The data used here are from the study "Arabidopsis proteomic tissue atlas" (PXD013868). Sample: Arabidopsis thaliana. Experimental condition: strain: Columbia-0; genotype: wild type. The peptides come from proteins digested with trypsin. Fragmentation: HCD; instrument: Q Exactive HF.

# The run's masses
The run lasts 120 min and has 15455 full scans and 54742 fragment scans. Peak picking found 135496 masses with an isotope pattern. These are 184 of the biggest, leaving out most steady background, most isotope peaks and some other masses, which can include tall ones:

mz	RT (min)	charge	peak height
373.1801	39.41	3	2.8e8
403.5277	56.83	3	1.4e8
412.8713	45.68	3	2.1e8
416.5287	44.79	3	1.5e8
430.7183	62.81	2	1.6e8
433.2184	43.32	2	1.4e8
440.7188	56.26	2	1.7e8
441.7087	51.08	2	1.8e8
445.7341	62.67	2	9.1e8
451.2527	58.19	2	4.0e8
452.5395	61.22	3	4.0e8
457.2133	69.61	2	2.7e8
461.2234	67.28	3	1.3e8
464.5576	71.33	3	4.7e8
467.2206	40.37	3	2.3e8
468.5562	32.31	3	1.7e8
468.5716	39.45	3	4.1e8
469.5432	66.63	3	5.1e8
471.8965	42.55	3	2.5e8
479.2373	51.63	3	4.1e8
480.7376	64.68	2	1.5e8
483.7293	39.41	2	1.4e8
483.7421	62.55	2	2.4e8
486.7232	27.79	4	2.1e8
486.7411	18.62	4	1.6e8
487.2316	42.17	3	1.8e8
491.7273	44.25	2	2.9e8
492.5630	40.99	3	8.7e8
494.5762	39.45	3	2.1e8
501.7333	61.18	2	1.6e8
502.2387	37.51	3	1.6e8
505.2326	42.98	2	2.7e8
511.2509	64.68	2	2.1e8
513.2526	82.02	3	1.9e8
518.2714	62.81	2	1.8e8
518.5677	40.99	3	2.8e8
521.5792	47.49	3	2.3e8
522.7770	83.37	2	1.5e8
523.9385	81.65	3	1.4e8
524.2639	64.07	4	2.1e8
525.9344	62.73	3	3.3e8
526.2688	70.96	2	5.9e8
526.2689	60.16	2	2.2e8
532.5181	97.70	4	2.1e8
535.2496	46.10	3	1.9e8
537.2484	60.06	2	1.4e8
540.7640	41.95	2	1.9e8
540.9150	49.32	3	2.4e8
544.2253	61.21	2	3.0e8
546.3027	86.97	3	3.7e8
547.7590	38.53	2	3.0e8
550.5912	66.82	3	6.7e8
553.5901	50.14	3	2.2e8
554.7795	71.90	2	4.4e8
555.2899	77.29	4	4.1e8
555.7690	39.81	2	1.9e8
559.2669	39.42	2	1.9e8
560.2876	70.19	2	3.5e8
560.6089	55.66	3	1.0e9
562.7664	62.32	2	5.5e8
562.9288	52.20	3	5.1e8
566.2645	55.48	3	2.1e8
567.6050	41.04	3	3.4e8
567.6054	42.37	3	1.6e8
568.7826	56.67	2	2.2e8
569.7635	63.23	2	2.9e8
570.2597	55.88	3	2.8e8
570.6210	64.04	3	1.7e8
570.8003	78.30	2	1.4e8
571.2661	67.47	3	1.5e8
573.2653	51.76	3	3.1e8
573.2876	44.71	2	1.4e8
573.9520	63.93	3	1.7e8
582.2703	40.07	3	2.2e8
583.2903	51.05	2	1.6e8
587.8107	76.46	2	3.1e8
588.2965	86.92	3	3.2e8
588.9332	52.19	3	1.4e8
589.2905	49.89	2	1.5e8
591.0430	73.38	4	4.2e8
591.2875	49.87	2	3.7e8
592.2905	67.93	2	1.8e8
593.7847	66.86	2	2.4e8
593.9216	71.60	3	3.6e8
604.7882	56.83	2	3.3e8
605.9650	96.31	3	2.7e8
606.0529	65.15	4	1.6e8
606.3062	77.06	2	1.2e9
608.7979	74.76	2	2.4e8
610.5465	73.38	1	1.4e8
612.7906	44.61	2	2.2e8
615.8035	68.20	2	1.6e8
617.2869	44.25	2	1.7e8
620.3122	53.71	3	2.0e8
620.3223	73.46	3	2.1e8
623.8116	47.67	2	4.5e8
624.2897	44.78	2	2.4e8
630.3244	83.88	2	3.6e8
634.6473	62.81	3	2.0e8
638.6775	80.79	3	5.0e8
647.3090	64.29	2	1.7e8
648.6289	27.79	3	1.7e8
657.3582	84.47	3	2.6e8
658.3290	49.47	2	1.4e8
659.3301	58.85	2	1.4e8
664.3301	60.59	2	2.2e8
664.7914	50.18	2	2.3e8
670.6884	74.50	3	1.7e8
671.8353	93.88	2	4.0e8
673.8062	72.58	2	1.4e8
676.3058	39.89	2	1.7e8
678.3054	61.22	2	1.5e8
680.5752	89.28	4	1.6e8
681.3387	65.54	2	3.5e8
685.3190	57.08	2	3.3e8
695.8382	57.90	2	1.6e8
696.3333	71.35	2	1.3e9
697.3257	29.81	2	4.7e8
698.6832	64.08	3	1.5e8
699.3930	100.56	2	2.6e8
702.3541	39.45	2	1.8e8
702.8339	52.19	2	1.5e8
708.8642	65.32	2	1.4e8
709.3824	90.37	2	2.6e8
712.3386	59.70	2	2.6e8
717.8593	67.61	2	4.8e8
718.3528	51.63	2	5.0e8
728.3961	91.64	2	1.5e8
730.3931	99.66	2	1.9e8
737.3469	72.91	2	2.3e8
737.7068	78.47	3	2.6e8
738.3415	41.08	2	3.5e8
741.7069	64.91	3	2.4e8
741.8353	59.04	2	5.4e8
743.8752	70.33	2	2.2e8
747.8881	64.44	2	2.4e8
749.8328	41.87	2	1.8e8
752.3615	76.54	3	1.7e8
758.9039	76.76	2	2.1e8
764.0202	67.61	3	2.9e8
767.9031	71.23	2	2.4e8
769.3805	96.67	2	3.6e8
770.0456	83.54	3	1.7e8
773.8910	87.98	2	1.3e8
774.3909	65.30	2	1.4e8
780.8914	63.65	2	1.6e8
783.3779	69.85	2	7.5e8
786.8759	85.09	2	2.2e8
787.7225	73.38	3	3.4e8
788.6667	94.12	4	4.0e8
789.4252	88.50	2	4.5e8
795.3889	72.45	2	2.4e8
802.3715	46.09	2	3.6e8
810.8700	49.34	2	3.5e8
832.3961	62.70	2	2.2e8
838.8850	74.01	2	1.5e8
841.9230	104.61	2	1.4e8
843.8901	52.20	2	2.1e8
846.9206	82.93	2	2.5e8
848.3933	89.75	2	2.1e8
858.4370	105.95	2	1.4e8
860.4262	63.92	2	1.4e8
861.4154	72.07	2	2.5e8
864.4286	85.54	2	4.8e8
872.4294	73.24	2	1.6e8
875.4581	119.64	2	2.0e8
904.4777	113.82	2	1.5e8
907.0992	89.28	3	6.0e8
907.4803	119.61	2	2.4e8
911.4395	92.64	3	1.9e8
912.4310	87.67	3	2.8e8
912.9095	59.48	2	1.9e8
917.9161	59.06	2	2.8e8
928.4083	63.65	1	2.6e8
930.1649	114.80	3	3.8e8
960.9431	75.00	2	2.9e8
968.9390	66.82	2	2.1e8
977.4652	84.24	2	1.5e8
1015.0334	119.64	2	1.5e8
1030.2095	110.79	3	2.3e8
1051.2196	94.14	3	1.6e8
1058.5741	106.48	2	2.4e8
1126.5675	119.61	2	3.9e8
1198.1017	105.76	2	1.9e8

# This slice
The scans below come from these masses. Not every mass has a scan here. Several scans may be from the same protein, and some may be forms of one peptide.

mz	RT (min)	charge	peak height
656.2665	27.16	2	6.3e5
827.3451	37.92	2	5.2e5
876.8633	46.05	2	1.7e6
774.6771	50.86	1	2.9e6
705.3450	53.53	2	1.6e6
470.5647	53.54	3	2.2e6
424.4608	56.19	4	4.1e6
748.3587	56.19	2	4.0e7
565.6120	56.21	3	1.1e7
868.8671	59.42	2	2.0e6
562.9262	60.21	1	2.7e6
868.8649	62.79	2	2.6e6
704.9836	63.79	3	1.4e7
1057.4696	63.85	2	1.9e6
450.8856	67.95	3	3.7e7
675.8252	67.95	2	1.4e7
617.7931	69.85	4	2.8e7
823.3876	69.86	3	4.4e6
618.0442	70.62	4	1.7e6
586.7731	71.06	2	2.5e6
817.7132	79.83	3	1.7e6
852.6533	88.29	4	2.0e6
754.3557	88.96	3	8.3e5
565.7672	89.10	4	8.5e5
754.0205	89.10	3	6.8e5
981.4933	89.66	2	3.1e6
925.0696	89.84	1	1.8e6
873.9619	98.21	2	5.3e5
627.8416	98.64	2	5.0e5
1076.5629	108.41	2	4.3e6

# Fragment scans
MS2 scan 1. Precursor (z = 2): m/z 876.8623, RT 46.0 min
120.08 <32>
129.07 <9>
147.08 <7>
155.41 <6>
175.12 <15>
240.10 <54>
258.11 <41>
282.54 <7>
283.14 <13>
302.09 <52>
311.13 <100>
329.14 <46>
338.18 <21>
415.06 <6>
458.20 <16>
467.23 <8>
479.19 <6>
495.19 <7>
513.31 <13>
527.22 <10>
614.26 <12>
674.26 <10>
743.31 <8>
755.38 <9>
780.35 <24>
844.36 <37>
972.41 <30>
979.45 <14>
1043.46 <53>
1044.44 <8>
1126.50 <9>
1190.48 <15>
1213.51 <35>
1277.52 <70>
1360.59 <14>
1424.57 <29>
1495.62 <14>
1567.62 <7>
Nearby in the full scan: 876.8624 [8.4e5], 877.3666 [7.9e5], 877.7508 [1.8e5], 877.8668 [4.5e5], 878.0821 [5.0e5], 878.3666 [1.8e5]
Peaks accounted for:
- F immonium, 120.08
- y1, 175.12
- b2-H2O, 240.10
- b2, 258.11
- b3-H2O, 311.13
- b3, 329.14
- y2, 338.18
- b4-H2O, 458.20
- y3, 467.23
- y4, 614.26
- y5, 743.31
- y6-CH4SO, 780.35
- y6, 844.36
- y7, 972.41
- y8-CH4SO, 979.45
- y8, 1043.46
- y9, 1190.48
- y10, 1277.52
- y11-CH4SO, 1360.59
- y11, 1424.57
- y12, 1495.62
Candidates, best first: {"EQAFSM(ox)AQTEM(ox)EYR": "99%"}
From: Mitochondrial import inner membrane translocase subunit TIM10 (TIM10, Q9ZW33)

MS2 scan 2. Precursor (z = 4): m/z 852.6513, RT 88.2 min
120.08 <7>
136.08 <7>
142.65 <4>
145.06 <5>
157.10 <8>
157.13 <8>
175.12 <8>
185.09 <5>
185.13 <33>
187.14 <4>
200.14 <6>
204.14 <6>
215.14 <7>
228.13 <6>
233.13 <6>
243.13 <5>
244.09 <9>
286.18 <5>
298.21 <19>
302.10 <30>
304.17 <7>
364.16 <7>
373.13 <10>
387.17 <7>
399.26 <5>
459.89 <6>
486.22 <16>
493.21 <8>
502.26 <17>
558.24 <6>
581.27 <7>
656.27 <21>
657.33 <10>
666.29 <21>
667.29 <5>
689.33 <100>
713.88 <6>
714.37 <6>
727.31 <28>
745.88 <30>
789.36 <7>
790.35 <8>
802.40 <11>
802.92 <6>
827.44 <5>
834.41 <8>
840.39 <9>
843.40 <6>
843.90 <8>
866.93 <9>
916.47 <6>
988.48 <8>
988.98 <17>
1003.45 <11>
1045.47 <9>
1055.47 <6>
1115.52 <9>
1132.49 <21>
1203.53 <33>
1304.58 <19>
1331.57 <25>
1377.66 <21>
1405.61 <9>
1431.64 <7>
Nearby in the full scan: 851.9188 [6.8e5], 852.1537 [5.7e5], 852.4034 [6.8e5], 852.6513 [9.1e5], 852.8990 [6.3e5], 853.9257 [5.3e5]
Peaks accounted for:
- F immonium, 120.08
- Y immonium, 136.08
- a2, 157.10
- y1, 175.12
- b2, 185.09
- internal NEE, 373.13
- b4, 387.17
- y13+++, 459.89
- y5, 581.27
- y13-CH4SO++, 657.33
- b12++, 666.29
- y13++, 689.33
- y14-CH4SO++, 713.88
- y14++, 745.88
- y7, 789.36
- y16++, 866.93
- y18++, 988.48
- y18++ 13C, 988.98
- b10, 1055.47
- b12, 1331.57
- y13, 1377.66
Candidates, best first: {"SPMASPHSPYFEVNEELLPYGASLHASM(ox)ATR picked at isotope +2": "70%", "SPMASPHSPYFEVN(deam)EELLPYGASLHASM(ox)ATR picked at isotope +1": "15%"}
Deamidation and a 13C precursor both add about 1 Da.
From: IAA-amino acid hydrolase ILR1-like 4 (ILL4, O04373)

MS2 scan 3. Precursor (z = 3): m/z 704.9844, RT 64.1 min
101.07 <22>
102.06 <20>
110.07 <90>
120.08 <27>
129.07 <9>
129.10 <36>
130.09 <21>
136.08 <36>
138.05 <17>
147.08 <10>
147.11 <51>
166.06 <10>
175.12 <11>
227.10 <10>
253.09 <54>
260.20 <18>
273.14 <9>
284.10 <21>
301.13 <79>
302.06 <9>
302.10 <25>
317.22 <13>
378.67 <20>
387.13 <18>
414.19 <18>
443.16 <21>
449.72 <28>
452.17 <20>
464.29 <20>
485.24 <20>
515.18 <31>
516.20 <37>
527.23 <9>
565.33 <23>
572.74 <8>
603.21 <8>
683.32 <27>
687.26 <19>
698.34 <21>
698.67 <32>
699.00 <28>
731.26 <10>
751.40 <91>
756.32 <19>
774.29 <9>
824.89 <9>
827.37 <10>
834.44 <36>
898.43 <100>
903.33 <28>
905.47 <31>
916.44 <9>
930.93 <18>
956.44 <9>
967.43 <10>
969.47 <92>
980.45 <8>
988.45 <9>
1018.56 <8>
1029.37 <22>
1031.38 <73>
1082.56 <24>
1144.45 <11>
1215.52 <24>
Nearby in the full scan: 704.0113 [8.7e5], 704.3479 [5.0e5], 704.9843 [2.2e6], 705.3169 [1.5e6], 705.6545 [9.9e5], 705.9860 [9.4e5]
Peaks accounted for:
- Q immonium, 101.07
- E immonium, 102.06
- H immonium, 110.07
- F immonium, 120.08
- y1-H2O, 129.10
- y1-NH3, 130.09
- Y immonium, 136.08
- y1, 147.11
- internal PE, 227.10
- y2, 260.20
- a2, 273.14
- b2, 301.13
- y3, 317.22
- internal PEC(cam), 387.13
- b7-H2O++, 443.16
- y8++, 449.72
- b7++, 452.17
- y4, 464.29
- y9++, 485.24
- b8++, 516.20
- b4, 527.23
- y5, 565.33
- b9++, 572.74
- internal PEC(cam)SE, 603.21
- b5, 687.26
- internal PEC(cam)SEQ, 731.26
- y7, 751.40
- b6, 774.29
- y8-CH4SO, 834.44
- y8, 898.43
- b7, 903.33
- y9-CH4SO, 905.47
- y9, 969.47
- y10-CH4SO, 1018.56
- b8, 1031.38
- y10, 1082.56
- b9, 1144.45
- b10, 1215.52
Candidates, best first: {"YHPEC(cam)SEQLAM(ox)GETFGIK": "99%"}
From: ACT domain-containing protein ACR12 (ACR12, Q9LZ23)

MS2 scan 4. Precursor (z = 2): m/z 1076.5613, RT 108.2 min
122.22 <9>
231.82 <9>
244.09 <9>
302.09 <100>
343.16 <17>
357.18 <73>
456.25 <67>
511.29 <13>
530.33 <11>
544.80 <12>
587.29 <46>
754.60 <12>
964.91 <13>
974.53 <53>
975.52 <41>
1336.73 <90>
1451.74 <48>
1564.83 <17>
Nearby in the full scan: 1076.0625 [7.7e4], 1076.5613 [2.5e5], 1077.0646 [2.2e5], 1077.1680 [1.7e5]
Peaks accounted for: no assignments
Candidates, best first: unassigned

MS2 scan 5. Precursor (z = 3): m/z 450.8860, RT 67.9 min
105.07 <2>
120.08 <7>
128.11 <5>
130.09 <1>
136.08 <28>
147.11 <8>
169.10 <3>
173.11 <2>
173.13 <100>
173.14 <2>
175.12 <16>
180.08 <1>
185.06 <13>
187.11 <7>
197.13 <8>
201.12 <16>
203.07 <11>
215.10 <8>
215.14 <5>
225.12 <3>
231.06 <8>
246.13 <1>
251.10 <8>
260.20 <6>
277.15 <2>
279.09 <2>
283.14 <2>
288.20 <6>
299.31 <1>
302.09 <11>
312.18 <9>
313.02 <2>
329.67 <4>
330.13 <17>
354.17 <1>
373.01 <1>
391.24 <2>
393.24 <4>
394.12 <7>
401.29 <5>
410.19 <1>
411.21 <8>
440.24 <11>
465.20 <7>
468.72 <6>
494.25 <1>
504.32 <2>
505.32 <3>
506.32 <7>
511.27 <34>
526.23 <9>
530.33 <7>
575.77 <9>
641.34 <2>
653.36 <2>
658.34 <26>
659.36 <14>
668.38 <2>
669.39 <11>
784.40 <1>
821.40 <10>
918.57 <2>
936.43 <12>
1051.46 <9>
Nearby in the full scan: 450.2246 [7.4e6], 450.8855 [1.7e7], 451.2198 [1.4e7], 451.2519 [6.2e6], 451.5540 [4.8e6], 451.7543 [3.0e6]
Peaks accounted for:
- F immonium, 120.08
- Y immonium, 136.08
- a2, 173.13
- y1, 175.12
- internal VD-CO, 187.11
- b2, 201.12
- internal DD-CO, 203.07
- internal VD, 215.10
- internal DD, 231.06
- y2, 312.18
- y5++, 329.67
- internal VDD, 330.13
- internal DDY, 394.12
- y6++, 411.21
- y3, 440.24
- y7++, 468.72
- y4, 511.27
- y8++, 526.23
- y9++, 575.77
- y5, 658.34
- y6, 821.40
- y7, 936.43
- y8, 1051.46
Candidates, best first: {"SIVDDYFAQHR": "99%"}
From: Calreticulin-3 (CRT3, O04153)

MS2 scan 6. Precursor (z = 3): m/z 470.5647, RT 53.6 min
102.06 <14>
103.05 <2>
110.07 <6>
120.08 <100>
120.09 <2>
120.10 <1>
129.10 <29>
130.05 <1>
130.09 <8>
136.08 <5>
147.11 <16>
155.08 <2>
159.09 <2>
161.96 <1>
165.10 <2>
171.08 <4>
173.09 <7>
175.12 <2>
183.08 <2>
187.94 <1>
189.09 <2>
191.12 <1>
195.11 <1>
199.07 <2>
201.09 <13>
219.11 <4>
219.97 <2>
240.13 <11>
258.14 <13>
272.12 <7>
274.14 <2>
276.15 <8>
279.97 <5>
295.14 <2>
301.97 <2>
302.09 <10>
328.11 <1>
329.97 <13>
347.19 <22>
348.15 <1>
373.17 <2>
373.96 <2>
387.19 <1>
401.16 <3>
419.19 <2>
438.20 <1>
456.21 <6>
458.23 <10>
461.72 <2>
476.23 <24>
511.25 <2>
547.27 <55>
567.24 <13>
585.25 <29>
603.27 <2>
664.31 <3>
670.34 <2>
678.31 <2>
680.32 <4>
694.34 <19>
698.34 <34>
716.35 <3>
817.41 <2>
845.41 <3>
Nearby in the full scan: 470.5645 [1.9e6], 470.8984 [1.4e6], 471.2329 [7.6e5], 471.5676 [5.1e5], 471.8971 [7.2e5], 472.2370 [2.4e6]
Peaks accounted for:
- a1, 102.06
- F immonium, 120.08
- y1-H2O, 129.10
- y1-NH3, 130.09
- y1, 147.11
- internal AE-CO, 173.09
- internal AE-H2O, 183.08
- a2, 189.09
- internal FA-CO, 191.12
- b2-H2O, 199.07
- internal AE, 201.09
- internal FA, 219.11
- y2-H2O, 258.14
- internal AEA, 272.12
- y5++, 274.14
- y2, 276.15
- b3-H2O, 328.11
- y3, 347.19
- internal FAEA, 419.19
- b4-H2O, 456.21
- y4-H2O, 458.23
- y4, 476.23
- y5, 547.27
- b5-H2O, 585.25
- b5, 603.27
- y6, 694.34
- b6-H2O, 698.34
- b6, 716.35
- b7-H2O, 845.41
Candidates, best first: {"ESEKELFAEAEK": "99%"}
From: Calreticulin-3 (CRT3, O04153)

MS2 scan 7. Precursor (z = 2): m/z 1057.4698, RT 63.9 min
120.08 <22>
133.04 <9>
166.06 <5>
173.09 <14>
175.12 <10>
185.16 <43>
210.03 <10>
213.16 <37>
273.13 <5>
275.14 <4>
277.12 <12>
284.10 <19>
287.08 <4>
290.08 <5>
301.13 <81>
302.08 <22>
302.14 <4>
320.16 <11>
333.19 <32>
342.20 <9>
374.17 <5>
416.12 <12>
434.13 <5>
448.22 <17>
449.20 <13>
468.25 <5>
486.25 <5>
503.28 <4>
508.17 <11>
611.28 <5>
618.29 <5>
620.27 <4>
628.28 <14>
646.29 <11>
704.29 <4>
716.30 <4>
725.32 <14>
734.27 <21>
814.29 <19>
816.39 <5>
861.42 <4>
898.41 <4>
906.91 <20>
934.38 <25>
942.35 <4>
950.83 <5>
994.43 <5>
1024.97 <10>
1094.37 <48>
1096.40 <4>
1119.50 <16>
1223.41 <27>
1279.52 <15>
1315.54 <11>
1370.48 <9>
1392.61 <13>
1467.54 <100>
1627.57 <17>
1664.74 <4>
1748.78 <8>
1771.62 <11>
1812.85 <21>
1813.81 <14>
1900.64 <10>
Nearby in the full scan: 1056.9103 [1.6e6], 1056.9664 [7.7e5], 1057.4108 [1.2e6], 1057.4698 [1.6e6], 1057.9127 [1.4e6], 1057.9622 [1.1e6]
Peaks accounted for: no assignments
Candidates, best first: not identified

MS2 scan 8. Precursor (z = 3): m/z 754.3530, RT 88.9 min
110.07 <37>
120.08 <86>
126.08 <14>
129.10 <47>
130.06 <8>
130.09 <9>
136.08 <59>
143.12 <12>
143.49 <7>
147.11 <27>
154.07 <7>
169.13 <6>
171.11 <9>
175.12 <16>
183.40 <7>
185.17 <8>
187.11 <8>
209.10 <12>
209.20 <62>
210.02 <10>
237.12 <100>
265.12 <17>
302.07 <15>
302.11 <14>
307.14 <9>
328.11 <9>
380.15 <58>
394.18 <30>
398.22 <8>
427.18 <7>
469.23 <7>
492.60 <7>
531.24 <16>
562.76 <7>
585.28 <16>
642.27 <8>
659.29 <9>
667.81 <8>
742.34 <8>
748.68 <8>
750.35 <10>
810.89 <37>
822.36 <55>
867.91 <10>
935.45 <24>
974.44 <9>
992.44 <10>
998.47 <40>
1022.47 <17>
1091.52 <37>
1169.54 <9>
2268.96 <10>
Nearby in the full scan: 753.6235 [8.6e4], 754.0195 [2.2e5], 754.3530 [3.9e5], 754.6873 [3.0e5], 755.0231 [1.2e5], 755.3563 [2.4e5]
Peaks accounted for:
- H immonium, 110.07
- F immonium, 120.08
- y1-H2O, 129.10
- y1-NH3, 130.09
- Y immonium, 136.08
- y1, 147.11
- y2++, 154.07
- internal HA, 209.10
- a2, 237.12
- b2, 265.12
- y2, 307.14
- b3, 380.15
- y3, 394.18
- internal FIH, 398.22
- y4, 531.24
- y9++, 585.28
- y5-NH3, 642.27
- y5, 659.29
- y14++, 810.89
- y6, 822.36
- y7, 935.45
- b9-H2O, 974.44
- b9, 992.44
- y17++, 998.47
- y8, 1022.47
- b10, 1091.52
- y9, 1169.54
Candidates, best first: {"TYDFIHASGVFSLYQHSC(cam)K picked at isotope +1": "99%"}
From: Probable methyltransferase PMT14 (At4g18030, Q94EJ6)

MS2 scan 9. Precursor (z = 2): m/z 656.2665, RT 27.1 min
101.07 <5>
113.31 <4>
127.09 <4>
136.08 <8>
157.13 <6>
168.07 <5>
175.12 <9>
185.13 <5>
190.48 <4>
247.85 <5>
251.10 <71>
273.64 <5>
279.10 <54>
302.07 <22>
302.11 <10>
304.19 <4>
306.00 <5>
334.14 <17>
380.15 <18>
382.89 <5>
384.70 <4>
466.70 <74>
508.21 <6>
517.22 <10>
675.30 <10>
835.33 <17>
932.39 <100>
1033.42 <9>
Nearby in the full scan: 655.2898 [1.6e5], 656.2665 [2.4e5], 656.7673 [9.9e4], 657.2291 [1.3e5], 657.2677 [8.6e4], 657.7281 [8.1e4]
Peaks accounted for:
- Q immonium, 101.07
- Y immonium, 136.08
- y1, 175.12
- a2, 251.10
- b2, 279.10
- b3, 380.15
- y7++, 466.70
- y8-H2O++, 508.21
- y8++, 517.22
- y5, 675.30
- y6, 835.33
- y7, 932.39
- y8, 1033.42
Candidates, best first: {"DYTPC(cam)QEQDR": "99%"}
From: Probable methyltransferase PMT14 (At4g18030, Q94EJ6)

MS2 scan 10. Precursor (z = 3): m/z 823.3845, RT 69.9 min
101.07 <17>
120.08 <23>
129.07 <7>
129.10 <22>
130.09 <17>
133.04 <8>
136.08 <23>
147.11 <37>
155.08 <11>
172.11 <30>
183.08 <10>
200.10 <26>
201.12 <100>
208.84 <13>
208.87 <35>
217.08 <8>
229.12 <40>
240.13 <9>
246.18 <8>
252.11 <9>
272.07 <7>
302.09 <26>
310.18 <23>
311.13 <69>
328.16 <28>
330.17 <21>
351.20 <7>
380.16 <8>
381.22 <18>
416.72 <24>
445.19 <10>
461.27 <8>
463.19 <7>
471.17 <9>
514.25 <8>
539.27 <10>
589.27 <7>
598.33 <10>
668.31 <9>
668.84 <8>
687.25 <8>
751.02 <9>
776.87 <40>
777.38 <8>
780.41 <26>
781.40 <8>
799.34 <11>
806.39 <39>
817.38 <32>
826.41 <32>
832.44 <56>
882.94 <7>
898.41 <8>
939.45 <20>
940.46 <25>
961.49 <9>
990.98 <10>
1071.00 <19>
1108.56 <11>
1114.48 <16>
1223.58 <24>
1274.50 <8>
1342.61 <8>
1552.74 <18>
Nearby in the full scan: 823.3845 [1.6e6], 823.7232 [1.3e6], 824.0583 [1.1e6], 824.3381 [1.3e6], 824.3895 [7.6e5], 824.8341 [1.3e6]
Peaks accounted for:
- a1, 101.07
- F immonium, 120.08
- y1-H2O, 129.10
- y1-NH3, 130.09
- C(cam) immonium, 133.04
- y1, 147.11
- a2, 172.11
- b2-NH3, 183.08
- b2, 200.10
- internal VT, 201.12
- internal TD, 217.08
- internal DI, 229.12
- y2, 246.18
- internal HN, 252.11
- b3-NH3, 311.13
- b3, 328.16
- internal TDI, 330.17
- y7++, 416.72
- internal TDLD, 445.19
- y4, 461.27
- b4-NH3, 471.17
- y5, 598.33
- y11++, 668.84
- b6-NH3, 687.25
- y13++, 776.87
- b7-H2O, 799.34
- p-H2O+++, 817.38
- y14++, 826.41
- y7, 832.44
- y15++, 882.94
- b8-H2O, 898.41
- y16++, 940.46
- y8, 961.49
- y17++, 990.98
- y18++, 1071.00
- y9, 1108.56
- b10-H2O, 1114.48
- y10, 1223.58
- b12-H2O, 1342.61
- y13, 1552.74
Candidates, best first: {"QAQC(cam)TDIVTDLDFEPHHNTVK": "99%"}
From: Probable methyltransferase PMT14 (At4g18030, Q94EJ6)

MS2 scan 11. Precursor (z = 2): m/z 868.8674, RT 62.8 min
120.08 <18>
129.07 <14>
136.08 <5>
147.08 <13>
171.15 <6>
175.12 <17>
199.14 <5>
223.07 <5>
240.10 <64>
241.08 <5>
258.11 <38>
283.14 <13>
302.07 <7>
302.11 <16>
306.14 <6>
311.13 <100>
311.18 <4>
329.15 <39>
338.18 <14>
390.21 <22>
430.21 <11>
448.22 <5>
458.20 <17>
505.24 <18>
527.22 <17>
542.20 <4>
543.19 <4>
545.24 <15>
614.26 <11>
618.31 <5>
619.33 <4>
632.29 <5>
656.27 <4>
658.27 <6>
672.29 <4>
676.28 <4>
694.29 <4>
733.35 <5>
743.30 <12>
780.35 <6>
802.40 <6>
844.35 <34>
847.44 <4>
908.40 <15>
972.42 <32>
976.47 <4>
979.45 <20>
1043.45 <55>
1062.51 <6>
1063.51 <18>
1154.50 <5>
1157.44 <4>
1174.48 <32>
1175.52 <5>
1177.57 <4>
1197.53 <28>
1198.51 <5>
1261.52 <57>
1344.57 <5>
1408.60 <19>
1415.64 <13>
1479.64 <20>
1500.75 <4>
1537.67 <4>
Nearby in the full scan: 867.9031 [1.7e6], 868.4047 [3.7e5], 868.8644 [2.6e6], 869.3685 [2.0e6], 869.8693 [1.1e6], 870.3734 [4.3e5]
Compared with scan 1, this peptide measures about 15.99 Da lighter. Shared peaks include scan 1's b3, y1, y2, y4, y5, y6, y7 and y8. Shifted by that mass: scan 1's y9 to 1174.48, y10 to 1261.52, y11 to 1408.60, y12 to 1479.64.
Peaks accounted for:
- F immonium, 120.08
- Y immonium, 136.08
- y1, 175.12
- b2-H2O, 240.10
- b2-NH3, 241.08
- b2, 258.11
- internal AFS, 306.14
- b3-H2O, 311.13
- b3, 329.15
- y2, 338.18
- b4-H2O, 458.20
- b5-H2O, 545.24
- y4, 614.26
- b6-H2O, 676.28
- b6, 694.29
- y5, 743.30
- y6-CH4SO, 780.35
- y6, 844.35
- y7, 972.42
- y8-CH4SO, 979.45
- y8, 1043.45
- y9, 1174.48
- y10-CH4SO, 1197.53
- y10, 1261.52
- y11, 1408.60
- y12, 1479.64
Candidates, best first: {"EQAFSMAQTEM(ox)EYR": "99%"}
From: Mitochondrial import inner membrane translocase subunit TIM10 (TIM10, Q9ZW33)

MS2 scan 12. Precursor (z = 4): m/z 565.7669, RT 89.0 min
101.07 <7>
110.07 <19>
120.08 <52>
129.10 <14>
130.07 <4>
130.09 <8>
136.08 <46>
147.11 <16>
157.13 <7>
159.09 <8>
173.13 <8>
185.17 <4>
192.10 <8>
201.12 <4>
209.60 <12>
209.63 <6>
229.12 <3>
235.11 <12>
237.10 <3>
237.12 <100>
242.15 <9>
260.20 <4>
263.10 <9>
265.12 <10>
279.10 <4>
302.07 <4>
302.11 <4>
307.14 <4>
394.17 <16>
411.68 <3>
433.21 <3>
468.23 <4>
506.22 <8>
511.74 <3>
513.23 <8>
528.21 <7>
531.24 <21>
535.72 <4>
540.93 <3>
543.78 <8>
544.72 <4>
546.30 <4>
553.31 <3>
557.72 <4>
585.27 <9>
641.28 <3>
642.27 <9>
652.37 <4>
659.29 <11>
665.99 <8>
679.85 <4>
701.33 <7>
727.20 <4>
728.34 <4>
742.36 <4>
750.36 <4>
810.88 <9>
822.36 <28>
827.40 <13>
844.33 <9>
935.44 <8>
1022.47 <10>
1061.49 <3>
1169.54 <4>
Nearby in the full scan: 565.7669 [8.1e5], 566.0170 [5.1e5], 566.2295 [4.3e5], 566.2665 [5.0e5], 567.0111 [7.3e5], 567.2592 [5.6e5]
Peaks accounted for:
- Q immonium, 101.07
- H immonium, 110.07
- F immonium, 120.08
- y1-H2O, 129.10
- y1-NH3, 130.09
- Y immonium, 136.08
- y1, 147.11
- internal SL-CO, 173.13
- internal SL, 201.12
- internal FS, 235.11
- a2, 237.12
- internal DF, 263.10
- b2, 265.12
- internal YD, 279.10
- y2, 307.14
- y3, 394.17
- y6++, 411.68
- b8++, 468.23
- y8++, 511.74
- y4, 531.24
- y14+++, 540.93
- y9++, 585.27
- y5-H2O, 641.28
- y5-NH3, 642.27
- y5, 659.29
- y17+++, 665.99
- y13++, 742.36
- y14++, 810.88
- y6, 822.36
- b8, 935.44
- y8, 1022.47
- y9, 1169.54
Candidates, best first: {"TYDFIHASGVFSLYQHSC(cam)K": "99%"}
From: Probable methyltransferase PMT14 (At4g18030, Q94EJ6)

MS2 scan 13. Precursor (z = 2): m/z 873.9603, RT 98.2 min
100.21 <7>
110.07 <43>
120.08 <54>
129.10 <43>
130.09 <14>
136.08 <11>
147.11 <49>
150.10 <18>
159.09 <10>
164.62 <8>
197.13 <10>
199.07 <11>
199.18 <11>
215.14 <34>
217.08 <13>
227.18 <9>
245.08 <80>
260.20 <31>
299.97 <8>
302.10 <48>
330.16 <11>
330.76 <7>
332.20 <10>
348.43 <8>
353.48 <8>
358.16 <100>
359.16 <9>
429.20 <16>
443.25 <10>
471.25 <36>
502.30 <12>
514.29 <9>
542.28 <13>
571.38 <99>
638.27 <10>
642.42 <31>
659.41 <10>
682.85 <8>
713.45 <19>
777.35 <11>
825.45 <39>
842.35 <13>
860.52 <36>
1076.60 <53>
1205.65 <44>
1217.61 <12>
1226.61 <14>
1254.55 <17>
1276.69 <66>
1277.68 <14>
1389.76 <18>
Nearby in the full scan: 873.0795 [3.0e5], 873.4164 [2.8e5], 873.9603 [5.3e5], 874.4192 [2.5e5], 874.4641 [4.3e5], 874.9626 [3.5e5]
Peaks accounted for:
- F immonium, 120.08
- y1-H2O, 129.10
- y1-NH3, 130.09
- y1, 147.11
- internal TI-H2O, 197.13
- internal IL-CO, 199.18
- internal TI, 215.14
- a2, 217.08
- internal IL, 227.18
- b2, 245.08
- y2, 260.20
- a3, 330.16
- b3, 358.16
- b4, 471.25
- a5, 514.29
- b5, 542.28
- y5, 571.38
- y6, 642.42
- y7, 713.45
- y8, 860.52
- y10, 1076.60
- y11, 1205.65
- y12, 1276.69
- y13, 1389.76
Candidates, best first: {"N(deam)EILAESEFAAPTIIK": "98%"}
From: NADH-ubiquinone oxidoreductase chain 5 (ND5, P29388)

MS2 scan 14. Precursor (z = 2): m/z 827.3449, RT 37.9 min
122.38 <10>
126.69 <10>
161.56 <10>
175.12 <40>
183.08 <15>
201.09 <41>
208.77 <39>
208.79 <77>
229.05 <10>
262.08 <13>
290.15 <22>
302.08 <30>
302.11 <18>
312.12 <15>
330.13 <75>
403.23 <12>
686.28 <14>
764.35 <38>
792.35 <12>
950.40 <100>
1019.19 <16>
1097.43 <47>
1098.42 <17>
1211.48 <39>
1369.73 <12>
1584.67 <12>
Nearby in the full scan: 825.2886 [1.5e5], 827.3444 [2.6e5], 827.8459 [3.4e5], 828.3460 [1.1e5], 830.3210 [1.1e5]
Peaks accounted for:
- y1, 175.12
- b2-H2O, 183.08
- b2, 201.09
- internal NM(ox), 262.08
- y2, 290.15
- b3-H2O, 312.12
- b3, 330.13
- y3, 403.23
- b6-H2O, 686.28
- y6, 764.35
- y8, 950.40
- y9, 1097.43
- y10, 1211.48
Candidates, best first: {"EAELNM(ox)GENSC(cam)IDR": "99%"}
From: Mitochondrial import inner membrane translocase subunit TIM10 (TIM10, Q9ZW33)

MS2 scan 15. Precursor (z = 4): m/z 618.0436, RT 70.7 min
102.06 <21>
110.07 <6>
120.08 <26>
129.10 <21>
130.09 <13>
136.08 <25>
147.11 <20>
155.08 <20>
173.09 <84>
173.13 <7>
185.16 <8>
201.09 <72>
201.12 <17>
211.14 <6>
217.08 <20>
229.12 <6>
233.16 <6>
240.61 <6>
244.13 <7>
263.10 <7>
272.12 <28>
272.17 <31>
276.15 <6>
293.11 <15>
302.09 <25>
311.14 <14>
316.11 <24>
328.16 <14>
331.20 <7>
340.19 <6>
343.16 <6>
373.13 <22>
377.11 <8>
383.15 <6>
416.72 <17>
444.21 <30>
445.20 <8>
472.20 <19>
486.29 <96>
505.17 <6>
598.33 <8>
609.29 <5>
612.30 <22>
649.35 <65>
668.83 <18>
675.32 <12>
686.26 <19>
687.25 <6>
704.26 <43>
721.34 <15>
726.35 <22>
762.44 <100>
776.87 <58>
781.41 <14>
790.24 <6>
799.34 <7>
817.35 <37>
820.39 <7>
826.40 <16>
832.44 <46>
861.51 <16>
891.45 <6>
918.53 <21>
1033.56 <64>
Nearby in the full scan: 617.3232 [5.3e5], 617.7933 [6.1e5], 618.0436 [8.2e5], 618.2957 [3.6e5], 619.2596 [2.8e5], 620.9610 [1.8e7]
Peaks accounted for:
- E immonium, 102.06
- H immonium, 110.07
- F immonium, 120.08
- y1-H2O, 129.10
- y1-NH3, 130.09
- y1, 147.11
- b3-NH3, 311.14
- b3, 328.16
- internal C(cam)TD, 377.11
- y7++, 416.72
- internal QC(cam)TD, 505.17
- y5, 598.33
- y10++, 612.30
- y11++, 668.83
- b6-H2O, 686.26
- b6-NH3, 687.25
- b6, 704.26
- y12++, 726.35
- y13++, 776.87
- b7-H2O, 799.34
- b7, 817.35
- y14++, 826.40
- y7, 832.44
Candidates, best first: {"QAQC(cam)TDIVTDLDFEPHHNTVK picked at isotope +1": "99%"}
From: Probable methyltransferase PMT14 (At4g18030, Q94EJ6)

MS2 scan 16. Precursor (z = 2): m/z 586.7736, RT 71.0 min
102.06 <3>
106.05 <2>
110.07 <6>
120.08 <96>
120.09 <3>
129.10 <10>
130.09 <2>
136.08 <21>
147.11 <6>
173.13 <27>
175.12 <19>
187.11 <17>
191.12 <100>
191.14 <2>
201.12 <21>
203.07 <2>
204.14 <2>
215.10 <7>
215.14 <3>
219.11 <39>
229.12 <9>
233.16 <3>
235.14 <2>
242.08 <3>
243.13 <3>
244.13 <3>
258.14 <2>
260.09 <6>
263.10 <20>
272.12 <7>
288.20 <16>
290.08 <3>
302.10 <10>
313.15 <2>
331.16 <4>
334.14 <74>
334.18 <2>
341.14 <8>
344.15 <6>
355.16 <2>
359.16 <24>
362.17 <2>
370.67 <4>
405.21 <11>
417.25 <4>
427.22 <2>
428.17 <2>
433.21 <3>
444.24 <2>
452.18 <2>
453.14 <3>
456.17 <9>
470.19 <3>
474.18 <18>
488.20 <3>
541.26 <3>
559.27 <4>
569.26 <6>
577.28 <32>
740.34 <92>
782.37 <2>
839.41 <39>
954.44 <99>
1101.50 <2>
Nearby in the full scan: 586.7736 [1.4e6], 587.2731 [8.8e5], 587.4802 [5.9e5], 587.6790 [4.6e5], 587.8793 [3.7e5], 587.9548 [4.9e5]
Peaks accounted for:
- E immonium, 102.06
- F immonium, 120.08
- Y immonium, 136.08
- y1, 175.12
- internal DV-CO, 187.11
- a2, 191.12
- internal DV, 215.10
- internal EI-CO, 215.14
- b2, 219.11
- internal EI, 243.13
- internal FD, 263.10
- y2, 288.20
- internal C(cam)E, 290.08
- b3, 334.14
- internal FDV, 362.17
- y5++, 370.67
- a4, 405.21
- y3, 417.25
- b4, 433.21
- internal YC(cam)E, 453.14
- y4-H2O, 559.27
- y4, 577.28
- y5, 740.34
- y6, 839.41
- y7, 954.44
- y8, 1101.50
Candidates, best first: {"AFDVYC(cam)EIR": "99%"}
From: Pentatricopeptide repeat-containing protein At1g51965, mitochondrial (At1g51965, Q9ZU27)

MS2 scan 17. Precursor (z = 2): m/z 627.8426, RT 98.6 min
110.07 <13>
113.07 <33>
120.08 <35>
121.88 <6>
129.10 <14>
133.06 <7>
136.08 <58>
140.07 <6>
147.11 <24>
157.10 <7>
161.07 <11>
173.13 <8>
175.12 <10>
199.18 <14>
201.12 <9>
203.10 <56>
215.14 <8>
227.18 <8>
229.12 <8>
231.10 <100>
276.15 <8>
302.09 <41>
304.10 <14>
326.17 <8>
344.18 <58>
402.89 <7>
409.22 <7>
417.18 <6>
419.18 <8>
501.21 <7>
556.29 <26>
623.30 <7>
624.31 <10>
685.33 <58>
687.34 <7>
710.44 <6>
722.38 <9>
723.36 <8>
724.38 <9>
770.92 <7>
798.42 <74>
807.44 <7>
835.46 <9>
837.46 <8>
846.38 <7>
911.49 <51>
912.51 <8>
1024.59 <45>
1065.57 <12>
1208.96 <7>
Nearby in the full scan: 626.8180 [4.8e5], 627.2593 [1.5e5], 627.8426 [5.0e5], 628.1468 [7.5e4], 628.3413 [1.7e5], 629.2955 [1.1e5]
Peaks accounted for:
- F immonium, 120.08
- Y immonium, 136.08
- y1, 175.12
- internal LL-CO, 199.18
- a2, 203.10
- internal LL, 227.18
- b2, 231.10
- b3-H2O, 326.17
- b3, 344.18
- y4, 556.29
- y5, 685.33
- y6, 798.42
- y7, 911.49
- y8, 1024.59
Candidates, best first: {"TELLLEFAYR": "99%"}
From: hypothetical protein (AXX17_At4g27150, A0A178V0V2)

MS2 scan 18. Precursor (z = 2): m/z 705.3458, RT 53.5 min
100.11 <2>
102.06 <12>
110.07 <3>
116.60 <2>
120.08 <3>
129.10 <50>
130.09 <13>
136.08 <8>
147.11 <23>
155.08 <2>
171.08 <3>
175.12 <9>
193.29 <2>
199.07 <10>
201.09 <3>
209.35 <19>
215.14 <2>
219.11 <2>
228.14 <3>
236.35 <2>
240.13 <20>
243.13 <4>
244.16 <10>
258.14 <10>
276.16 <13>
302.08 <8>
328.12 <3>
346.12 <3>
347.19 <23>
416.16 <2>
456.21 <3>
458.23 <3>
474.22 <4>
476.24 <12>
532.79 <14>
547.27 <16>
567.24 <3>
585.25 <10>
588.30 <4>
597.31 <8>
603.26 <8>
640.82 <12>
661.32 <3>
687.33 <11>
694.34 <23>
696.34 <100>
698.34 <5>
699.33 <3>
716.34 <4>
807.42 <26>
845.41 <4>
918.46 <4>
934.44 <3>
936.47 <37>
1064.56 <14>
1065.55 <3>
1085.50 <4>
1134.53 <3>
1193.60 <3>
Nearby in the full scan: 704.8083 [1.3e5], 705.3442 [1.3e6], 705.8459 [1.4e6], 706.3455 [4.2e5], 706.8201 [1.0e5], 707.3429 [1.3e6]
Same neutral mass as scan 6, at another charge and at about the same time. Shared peaks include that scan's b5, b6, y1, y2, y3, y4, y5 and y6.
Peaks accounted for:
- a1, 102.06
- F immonium, 120.08
- y1-H2O, 129.10
- y1-NH3, 130.09
- y1, 147.11
- b2-H2O, 199.07
- internal AE, 201.09
- internal EL-CO, 215.14
- internal FA, 219.11
- internal EL, 243.13
- y2-H2O, 258.14
- y2, 276.16
- b3-H2O, 328.12
- b3, 346.12
- y3, 347.19
- b4-H2O, 456.21
- y4-H2O, 458.23
- b4, 474.22
- y4, 476.24
- y9++, 532.79
- y5, 547.27
- b5-H2O, 585.25
- y10-H2O++, 588.30
- y10++, 597.31
- b5, 603.26
- y11++, 640.82
- y6, 694.34
- p-H2O++, 696.34
- b6-H2O, 698.34
- b6, 716.34
- y7, 807.42
- b7-H2O, 845.41
- y8-H2O, 918.46
- b8, 934.44
- y8, 936.47
- y9, 1064.56
- b10, 1134.53
- y10, 1193.60
Candidates, best first: {"ESEKELFAEAEK": "99%"}
From: Calreticulin-3 (CRT3, O04153)

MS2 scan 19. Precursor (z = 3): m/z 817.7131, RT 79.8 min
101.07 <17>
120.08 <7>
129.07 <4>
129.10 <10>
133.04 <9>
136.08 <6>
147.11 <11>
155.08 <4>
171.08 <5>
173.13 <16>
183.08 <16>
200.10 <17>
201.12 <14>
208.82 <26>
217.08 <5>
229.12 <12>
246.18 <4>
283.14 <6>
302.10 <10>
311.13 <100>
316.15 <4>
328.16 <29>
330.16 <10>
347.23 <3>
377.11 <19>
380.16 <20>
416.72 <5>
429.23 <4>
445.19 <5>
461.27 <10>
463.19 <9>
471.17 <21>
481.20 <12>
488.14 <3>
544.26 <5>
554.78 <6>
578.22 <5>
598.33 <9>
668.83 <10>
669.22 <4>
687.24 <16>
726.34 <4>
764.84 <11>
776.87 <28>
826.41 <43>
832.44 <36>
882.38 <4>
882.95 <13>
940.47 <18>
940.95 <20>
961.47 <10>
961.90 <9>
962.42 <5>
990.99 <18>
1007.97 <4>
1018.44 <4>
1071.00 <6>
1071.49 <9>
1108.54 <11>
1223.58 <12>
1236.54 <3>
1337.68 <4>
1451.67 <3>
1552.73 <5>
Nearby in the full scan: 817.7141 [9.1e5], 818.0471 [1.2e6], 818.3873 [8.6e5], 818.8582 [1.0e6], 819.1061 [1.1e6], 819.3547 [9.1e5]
Relative to scan 10, the neutral mass is about 17.01 Da lighter. Shared peaks include that scan's y11++, y13, y13++, y14++, y15++, y16++, y17++ and y18++.
Peaks accounted for:
- Q immonium, 101.07
- F immonium, 120.08
- y1-H2O, 129.10
- C(cam) immonium, 133.04
- y1, 147.11
- a2, 155.08
- internal VT-CO, 173.13
- b2, 183.08
- internal AQ, 200.10
- internal VT, 201.12
- internal TD, 217.08
- internal DI, 229.12
- y2, 246.18
- a3, 283.14
- b3, 311.13
- internal VTD, 316.15
- internal TDI, 330.16
- y3, 347.23
- internal C(cam)TD, 377.11
- y7++, 416.72
- internal TDIV, 429.23
- internal TDLD, 445.19
- y4, 461.27
- b4, 471.17
- y9++, 554.78
- y5, 598.33
- y11++, 668.83
- b6-H2O, 669.22
- b6, 687.24
- y12++, 726.34
- y13++, 776.87
- y14++, 826.41
- y7, 832.44
- y15++, 882.95
- y16++, 940.47
- y8, 961.47
- y17++, 990.99
- y18++, 1071.00
- y9, 1108.54
- y10, 1223.58
- y12, 1451.67
- y13, 1552.73
Candidates, best first: {"(pyro)-QAQC(cam)TDIVTDLDFEPHHNTVK": "99%"}
From: Probable methyltransferase PMT14 (At4g18030, Q94EJ6)

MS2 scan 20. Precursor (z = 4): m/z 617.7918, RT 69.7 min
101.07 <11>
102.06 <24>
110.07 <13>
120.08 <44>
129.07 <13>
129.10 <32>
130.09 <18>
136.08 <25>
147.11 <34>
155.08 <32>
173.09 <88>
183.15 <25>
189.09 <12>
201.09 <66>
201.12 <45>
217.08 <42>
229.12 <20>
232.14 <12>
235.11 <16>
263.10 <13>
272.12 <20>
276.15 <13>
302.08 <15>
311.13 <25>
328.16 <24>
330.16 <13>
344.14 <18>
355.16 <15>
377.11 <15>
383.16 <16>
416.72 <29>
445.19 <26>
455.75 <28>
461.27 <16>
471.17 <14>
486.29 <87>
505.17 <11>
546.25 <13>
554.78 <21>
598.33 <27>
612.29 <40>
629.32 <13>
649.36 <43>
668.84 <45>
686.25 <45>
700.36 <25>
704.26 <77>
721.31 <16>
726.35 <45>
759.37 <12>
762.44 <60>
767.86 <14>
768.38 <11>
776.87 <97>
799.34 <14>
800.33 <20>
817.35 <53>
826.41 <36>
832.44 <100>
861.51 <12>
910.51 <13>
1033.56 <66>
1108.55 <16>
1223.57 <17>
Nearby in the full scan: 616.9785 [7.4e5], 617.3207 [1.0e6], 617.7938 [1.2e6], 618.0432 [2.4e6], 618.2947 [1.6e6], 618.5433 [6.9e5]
The same neutral mass as scan 10, at another charge and at about the same time. Shared peaks include that scan's y5, y7, y7++, y9, y10, y11++, y13++ and y14++.
Peaks accounted for:
- a1, 101.07
- E immonium, 102.06
- H immonium, 110.07
- F immonium, 120.08
- y1-H2O, 129.10
- y1-NH3, 130.09
- y1, 147.11
- internal TD-CO, 189.09
- internal VT, 201.12
- internal TD, 217.08
- internal DI, 229.12
- internal DF-CO, 235.11
- internal DF, 263.10
- b3-NH3, 311.13
- b3, 328.16
- internal TDI, 330.16
- internal C(cam)TD, 377.11
- y7++, 416.72
- internal TDLD, 445.19
- y4, 461.27
- b4-NH3, 471.17
- internal QC(cam)TD, 505.17
- y9++, 554.78
- y5, 598.33
- y10++, 612.29
- y11++, 668.84
- b6-H2O, 686.25
- b6, 704.26
- y12++, 726.35
- y13-H2O++, 767.86
- y13++, 776.87
- b7-H2O, 799.34
- b7-NH3, 800.33
- b7, 817.35
- y14++, 826.41
- y7, 832.44
- y9, 1108.55
- y10, 1223.57
Candidates, best first: {"QAQC(cam)TDIVTDLDFEPHHNTVK": "99%"}
From: Probable methyltransferase PMT14 (At4g18030, Q94EJ6)
Probable co-eluting peptide: AEDGVLYPLEK (2+, m/z 617.32): b2 201.09, y2 276.15, y4 486.29, y5 649.36, y6 762.44, y7 861.51, y9 1033.56

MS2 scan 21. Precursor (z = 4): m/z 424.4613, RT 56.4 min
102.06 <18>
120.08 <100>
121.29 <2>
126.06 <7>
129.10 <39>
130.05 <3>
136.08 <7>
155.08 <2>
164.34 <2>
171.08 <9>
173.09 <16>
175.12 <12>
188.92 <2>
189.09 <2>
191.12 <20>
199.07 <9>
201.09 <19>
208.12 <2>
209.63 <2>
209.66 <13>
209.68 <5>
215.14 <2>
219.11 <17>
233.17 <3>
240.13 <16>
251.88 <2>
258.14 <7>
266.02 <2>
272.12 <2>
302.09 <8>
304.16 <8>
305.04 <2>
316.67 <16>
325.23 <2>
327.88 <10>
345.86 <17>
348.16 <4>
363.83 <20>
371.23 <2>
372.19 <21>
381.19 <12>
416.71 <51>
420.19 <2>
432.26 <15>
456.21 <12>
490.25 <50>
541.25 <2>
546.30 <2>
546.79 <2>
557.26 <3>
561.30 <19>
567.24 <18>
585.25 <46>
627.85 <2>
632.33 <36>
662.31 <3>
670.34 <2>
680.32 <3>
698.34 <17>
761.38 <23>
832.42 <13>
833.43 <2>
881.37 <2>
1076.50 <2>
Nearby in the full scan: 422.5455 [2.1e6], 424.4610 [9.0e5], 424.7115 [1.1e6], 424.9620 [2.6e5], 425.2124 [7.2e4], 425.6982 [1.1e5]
Against scan 18, the neutral mass is about 285.14 Da heavier. Moved by the same mass: scan 18's y1 to 432.26 (y3 here), y2 to 561.30 (y4 here), y3 to 632.33 (y5 here), y4 to 761.38 (y6 here), y5 to 832.42 (y7 here).
Peaks accounted for:
- a1, 102.06
- F immonium, 120.08
- internal AE-CO, 173.09
- y1, 175.12
- a2, 189.09
- internal FA-CO, 191.12
- b2-H2O, 199.07
- internal AE, 201.09
- y3-NH3++, 208.12
- internal FA, 219.11
- internal EK-H2O, 240.13
- internal EK, 258.14
- internal AEA, 272.12
- y2, 304.16
- y5++, 316.67
- internal FAE, 348.16
- y6-H2O++, 372.19
- y6++, 381.19
- y7++, 416.71
- y3, 432.26
- b4-H2O, 456.21
- y8++, 490.25
- y9++, 546.79
- y4, 561.30
- b5-H2O, 585.25
- y5, 632.33
- b6-H2O, 698.34
- y6, 761.38
- y7, 832.42
Candidates, best first: {"ESEKELFAEAEKER": "99%"}
From: Calreticulin-3 (CRT3, O04153)

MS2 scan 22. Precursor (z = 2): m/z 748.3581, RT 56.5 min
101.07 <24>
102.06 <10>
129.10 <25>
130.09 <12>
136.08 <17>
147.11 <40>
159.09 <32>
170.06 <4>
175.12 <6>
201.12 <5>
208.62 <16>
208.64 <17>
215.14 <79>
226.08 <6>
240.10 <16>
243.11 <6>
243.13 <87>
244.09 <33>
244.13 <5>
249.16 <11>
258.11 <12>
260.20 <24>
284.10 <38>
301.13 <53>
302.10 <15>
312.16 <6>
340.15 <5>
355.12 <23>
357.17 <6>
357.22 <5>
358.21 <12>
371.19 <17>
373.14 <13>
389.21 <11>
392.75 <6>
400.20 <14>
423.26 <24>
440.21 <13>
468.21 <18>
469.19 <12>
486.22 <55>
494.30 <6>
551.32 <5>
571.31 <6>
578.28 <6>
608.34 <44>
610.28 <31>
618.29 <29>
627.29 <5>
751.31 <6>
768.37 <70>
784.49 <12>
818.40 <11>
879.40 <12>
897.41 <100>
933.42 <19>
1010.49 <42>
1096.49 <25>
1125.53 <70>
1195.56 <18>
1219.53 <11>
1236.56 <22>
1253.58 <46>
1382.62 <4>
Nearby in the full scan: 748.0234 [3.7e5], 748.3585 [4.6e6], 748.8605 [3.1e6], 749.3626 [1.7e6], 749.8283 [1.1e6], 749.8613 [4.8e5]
Peaks accounted for:
- Q immonium, 101.07
- E immonium, 102.06
- y1-H2O, 129.10
- y1-NH3, 130.09
- Y immonium, 136.08
- y1, 147.11
- a2, 215.14
- internal EQ-H2O, 240.10
- b2, 243.13
- internal QD, 244.09
- internal EQ, 258.11
- y2, 260.20
- internal EQD-H2O, 355.12
- b3, 371.19
- internal EQD, 373.14
- y3, 423.26
- b4-H2O, 468.21
- b4-NH3, 469.19
- b4, 486.22
- y4, 494.30
- y5, 551.32
- y6, 608.34
- y11-H2O++, 618.29
- y11++, 627.29
- y7, 768.37
- y8-H2O, 879.40
- y8, 897.41
- y9, 1010.49
- y10, 1125.53
- y11-NH3, 1236.56
- y11, 1253.58
- y12, 1382.62
Candidates, best first: {"IEQDIEC(cam)GGAYIK": "99%"}
From: Calreticulin-3 (CRT3, O04153)

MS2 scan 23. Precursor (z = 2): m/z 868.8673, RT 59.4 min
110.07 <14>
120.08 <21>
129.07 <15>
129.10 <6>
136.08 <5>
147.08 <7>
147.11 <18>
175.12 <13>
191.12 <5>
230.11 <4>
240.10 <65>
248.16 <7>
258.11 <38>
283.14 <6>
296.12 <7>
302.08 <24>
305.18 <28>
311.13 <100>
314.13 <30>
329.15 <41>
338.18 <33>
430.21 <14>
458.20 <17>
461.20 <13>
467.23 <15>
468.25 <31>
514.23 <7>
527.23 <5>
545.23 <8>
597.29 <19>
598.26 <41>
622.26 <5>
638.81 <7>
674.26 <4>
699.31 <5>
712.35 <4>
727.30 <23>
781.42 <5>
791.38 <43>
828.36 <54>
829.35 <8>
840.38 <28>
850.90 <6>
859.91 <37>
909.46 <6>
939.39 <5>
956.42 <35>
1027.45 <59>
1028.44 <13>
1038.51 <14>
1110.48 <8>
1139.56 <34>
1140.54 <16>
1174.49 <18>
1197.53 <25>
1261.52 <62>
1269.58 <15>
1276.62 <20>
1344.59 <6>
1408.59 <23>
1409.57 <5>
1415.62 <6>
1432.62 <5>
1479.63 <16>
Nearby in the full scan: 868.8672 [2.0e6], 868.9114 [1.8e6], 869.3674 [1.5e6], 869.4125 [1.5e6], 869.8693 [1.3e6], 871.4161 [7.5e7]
The same precursor as scan 11, but 3 min earlier. A modification may sit on another residue here, which would move the fragments between the two sites. The peaks in common include scan 11's b2, b3, y1, y2, y9, y10, y11 and y12.
Peaks accounted for:
- F immonium, 120.08
- Y immonium, 136.08
- y1, 175.12
- a2, 230.11
- b2-H2O, 240.10
- b2, 258.11
- b3-H2O, 311.13
- b3, 329.15
- y2, 338.18
- b4-H2O, 458.20
- y3, 467.23
- y8++, 514.23
- b5-H2O, 545.23
- y4, 598.26
- y10-H2O++, 622.26
- y5, 727.30
- y6, 828.36
- y7-NH3, 939.39
- y7, 956.42
- y8, 1027.45
- y9-CH4SO, 1110.48
- y9, 1174.49
- y10-CH4SO, 1197.53
- y10, 1261.52
- y11-CH4SO, 1344.59
- y11, 1408.59
- y12-CH4SO, 1415.62
- y12, 1479.63
Candidates, best first: {"EQAFSM(ox)AQTEMEYR": "99%"}
From: Mitochondrial import inner membrane translocase subunit TIM10 (TIM10, Q9ZW33)

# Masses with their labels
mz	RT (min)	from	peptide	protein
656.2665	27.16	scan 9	DYTPC(cam)QEQDR	At4g18030
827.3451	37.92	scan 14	EAELNM(ox)GENSC(cam)IDR	TIM10
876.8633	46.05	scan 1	EQAFSM(ox)AQTEM(ox)EYR	TIM10
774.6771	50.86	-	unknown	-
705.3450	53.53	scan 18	ESEKELFAEAEK	CRT3
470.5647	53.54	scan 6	ESEKELFAEAEK	CRT3
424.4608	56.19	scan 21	ESEKELFAEAEKER	CRT3
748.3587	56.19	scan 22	IEQDIEC(cam)GGAYIK	CRT3
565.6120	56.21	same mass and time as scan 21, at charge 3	ESEKELFAEAEKER	CRT3
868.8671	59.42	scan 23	EQAFSM(ox)AQTEMEYR	TIM10
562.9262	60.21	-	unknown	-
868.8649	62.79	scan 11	EQAFSMAQTEM(ox)EYR	TIM10
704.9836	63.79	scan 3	YHPEC(cam)SEQLAM(ox)GETFGIK	ACR12
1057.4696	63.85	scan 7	unknown	-
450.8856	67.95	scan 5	SIVDDYFAQHR	CRT3
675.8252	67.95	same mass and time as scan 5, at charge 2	SIVDDYFAQHR	CRT3
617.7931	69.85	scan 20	QAQC(cam)TDIVTDLDFEPHHNTVK	At4g18030
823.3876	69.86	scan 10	QAQC(cam)TDIVTDLDFEPHHNTVK	At4g18030
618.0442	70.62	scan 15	QAQC(cam)TDIVTDLDFEPHHNTVK picked at isotope +1	At4g18030
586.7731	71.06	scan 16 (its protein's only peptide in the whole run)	AFDVYC(cam)EIR	At1g51965 (rests on one peptide)
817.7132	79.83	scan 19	(pyro)-QAQC(cam)TDIVTDLDFEPHHNTVK	At4g18030
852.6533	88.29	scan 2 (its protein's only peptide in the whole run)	SPMASPHSPYFEVNEELLPYGASLHASM(ox)ATR picked at isotope +2 (uncertain)	ILL4 (rests on one peptide)
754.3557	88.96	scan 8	TYDFIHASGVFSLYQHSC(cam)K picked at isotope +1	At4g18030
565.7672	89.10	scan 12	TYDFIHASGVFSLYQHSC(cam)K	At4g18030
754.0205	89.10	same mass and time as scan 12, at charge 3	TYDFIHASGVFSLYQHSC(cam)K	At4g18030
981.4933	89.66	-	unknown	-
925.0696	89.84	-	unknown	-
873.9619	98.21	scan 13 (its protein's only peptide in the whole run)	N(deam)EILAESEFAAPTIIK	ND5 (rests on one peptide)
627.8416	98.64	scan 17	TELLLEFAYR	hypothetical protein (A0A178V0V2)
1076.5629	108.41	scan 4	unknown	-

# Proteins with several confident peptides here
- Scans 1, 11, 14 and 23: 2 peptides of Mitochondrial import inner membrane translocase subunit TIM10 (TIM10, Q9ZW33). These scans cover residues 12-25 and 47-60 of its 83 residues.
- Scans 5, 6, 18, 21 and 22: 4 peptides of Calreticulin-3 (CRT3, O04153). These scans cover residues 108-120 and 351-375 of its 424 residues.
- Scans 8, 9, 10, 12, 15, 19 and 20: 3 peptides of Probable methyltransferase PMT14 (At4g18030, Q94EJ6). These scans cover residues 53-73, 94-103 and 521-539 of its 621 residues.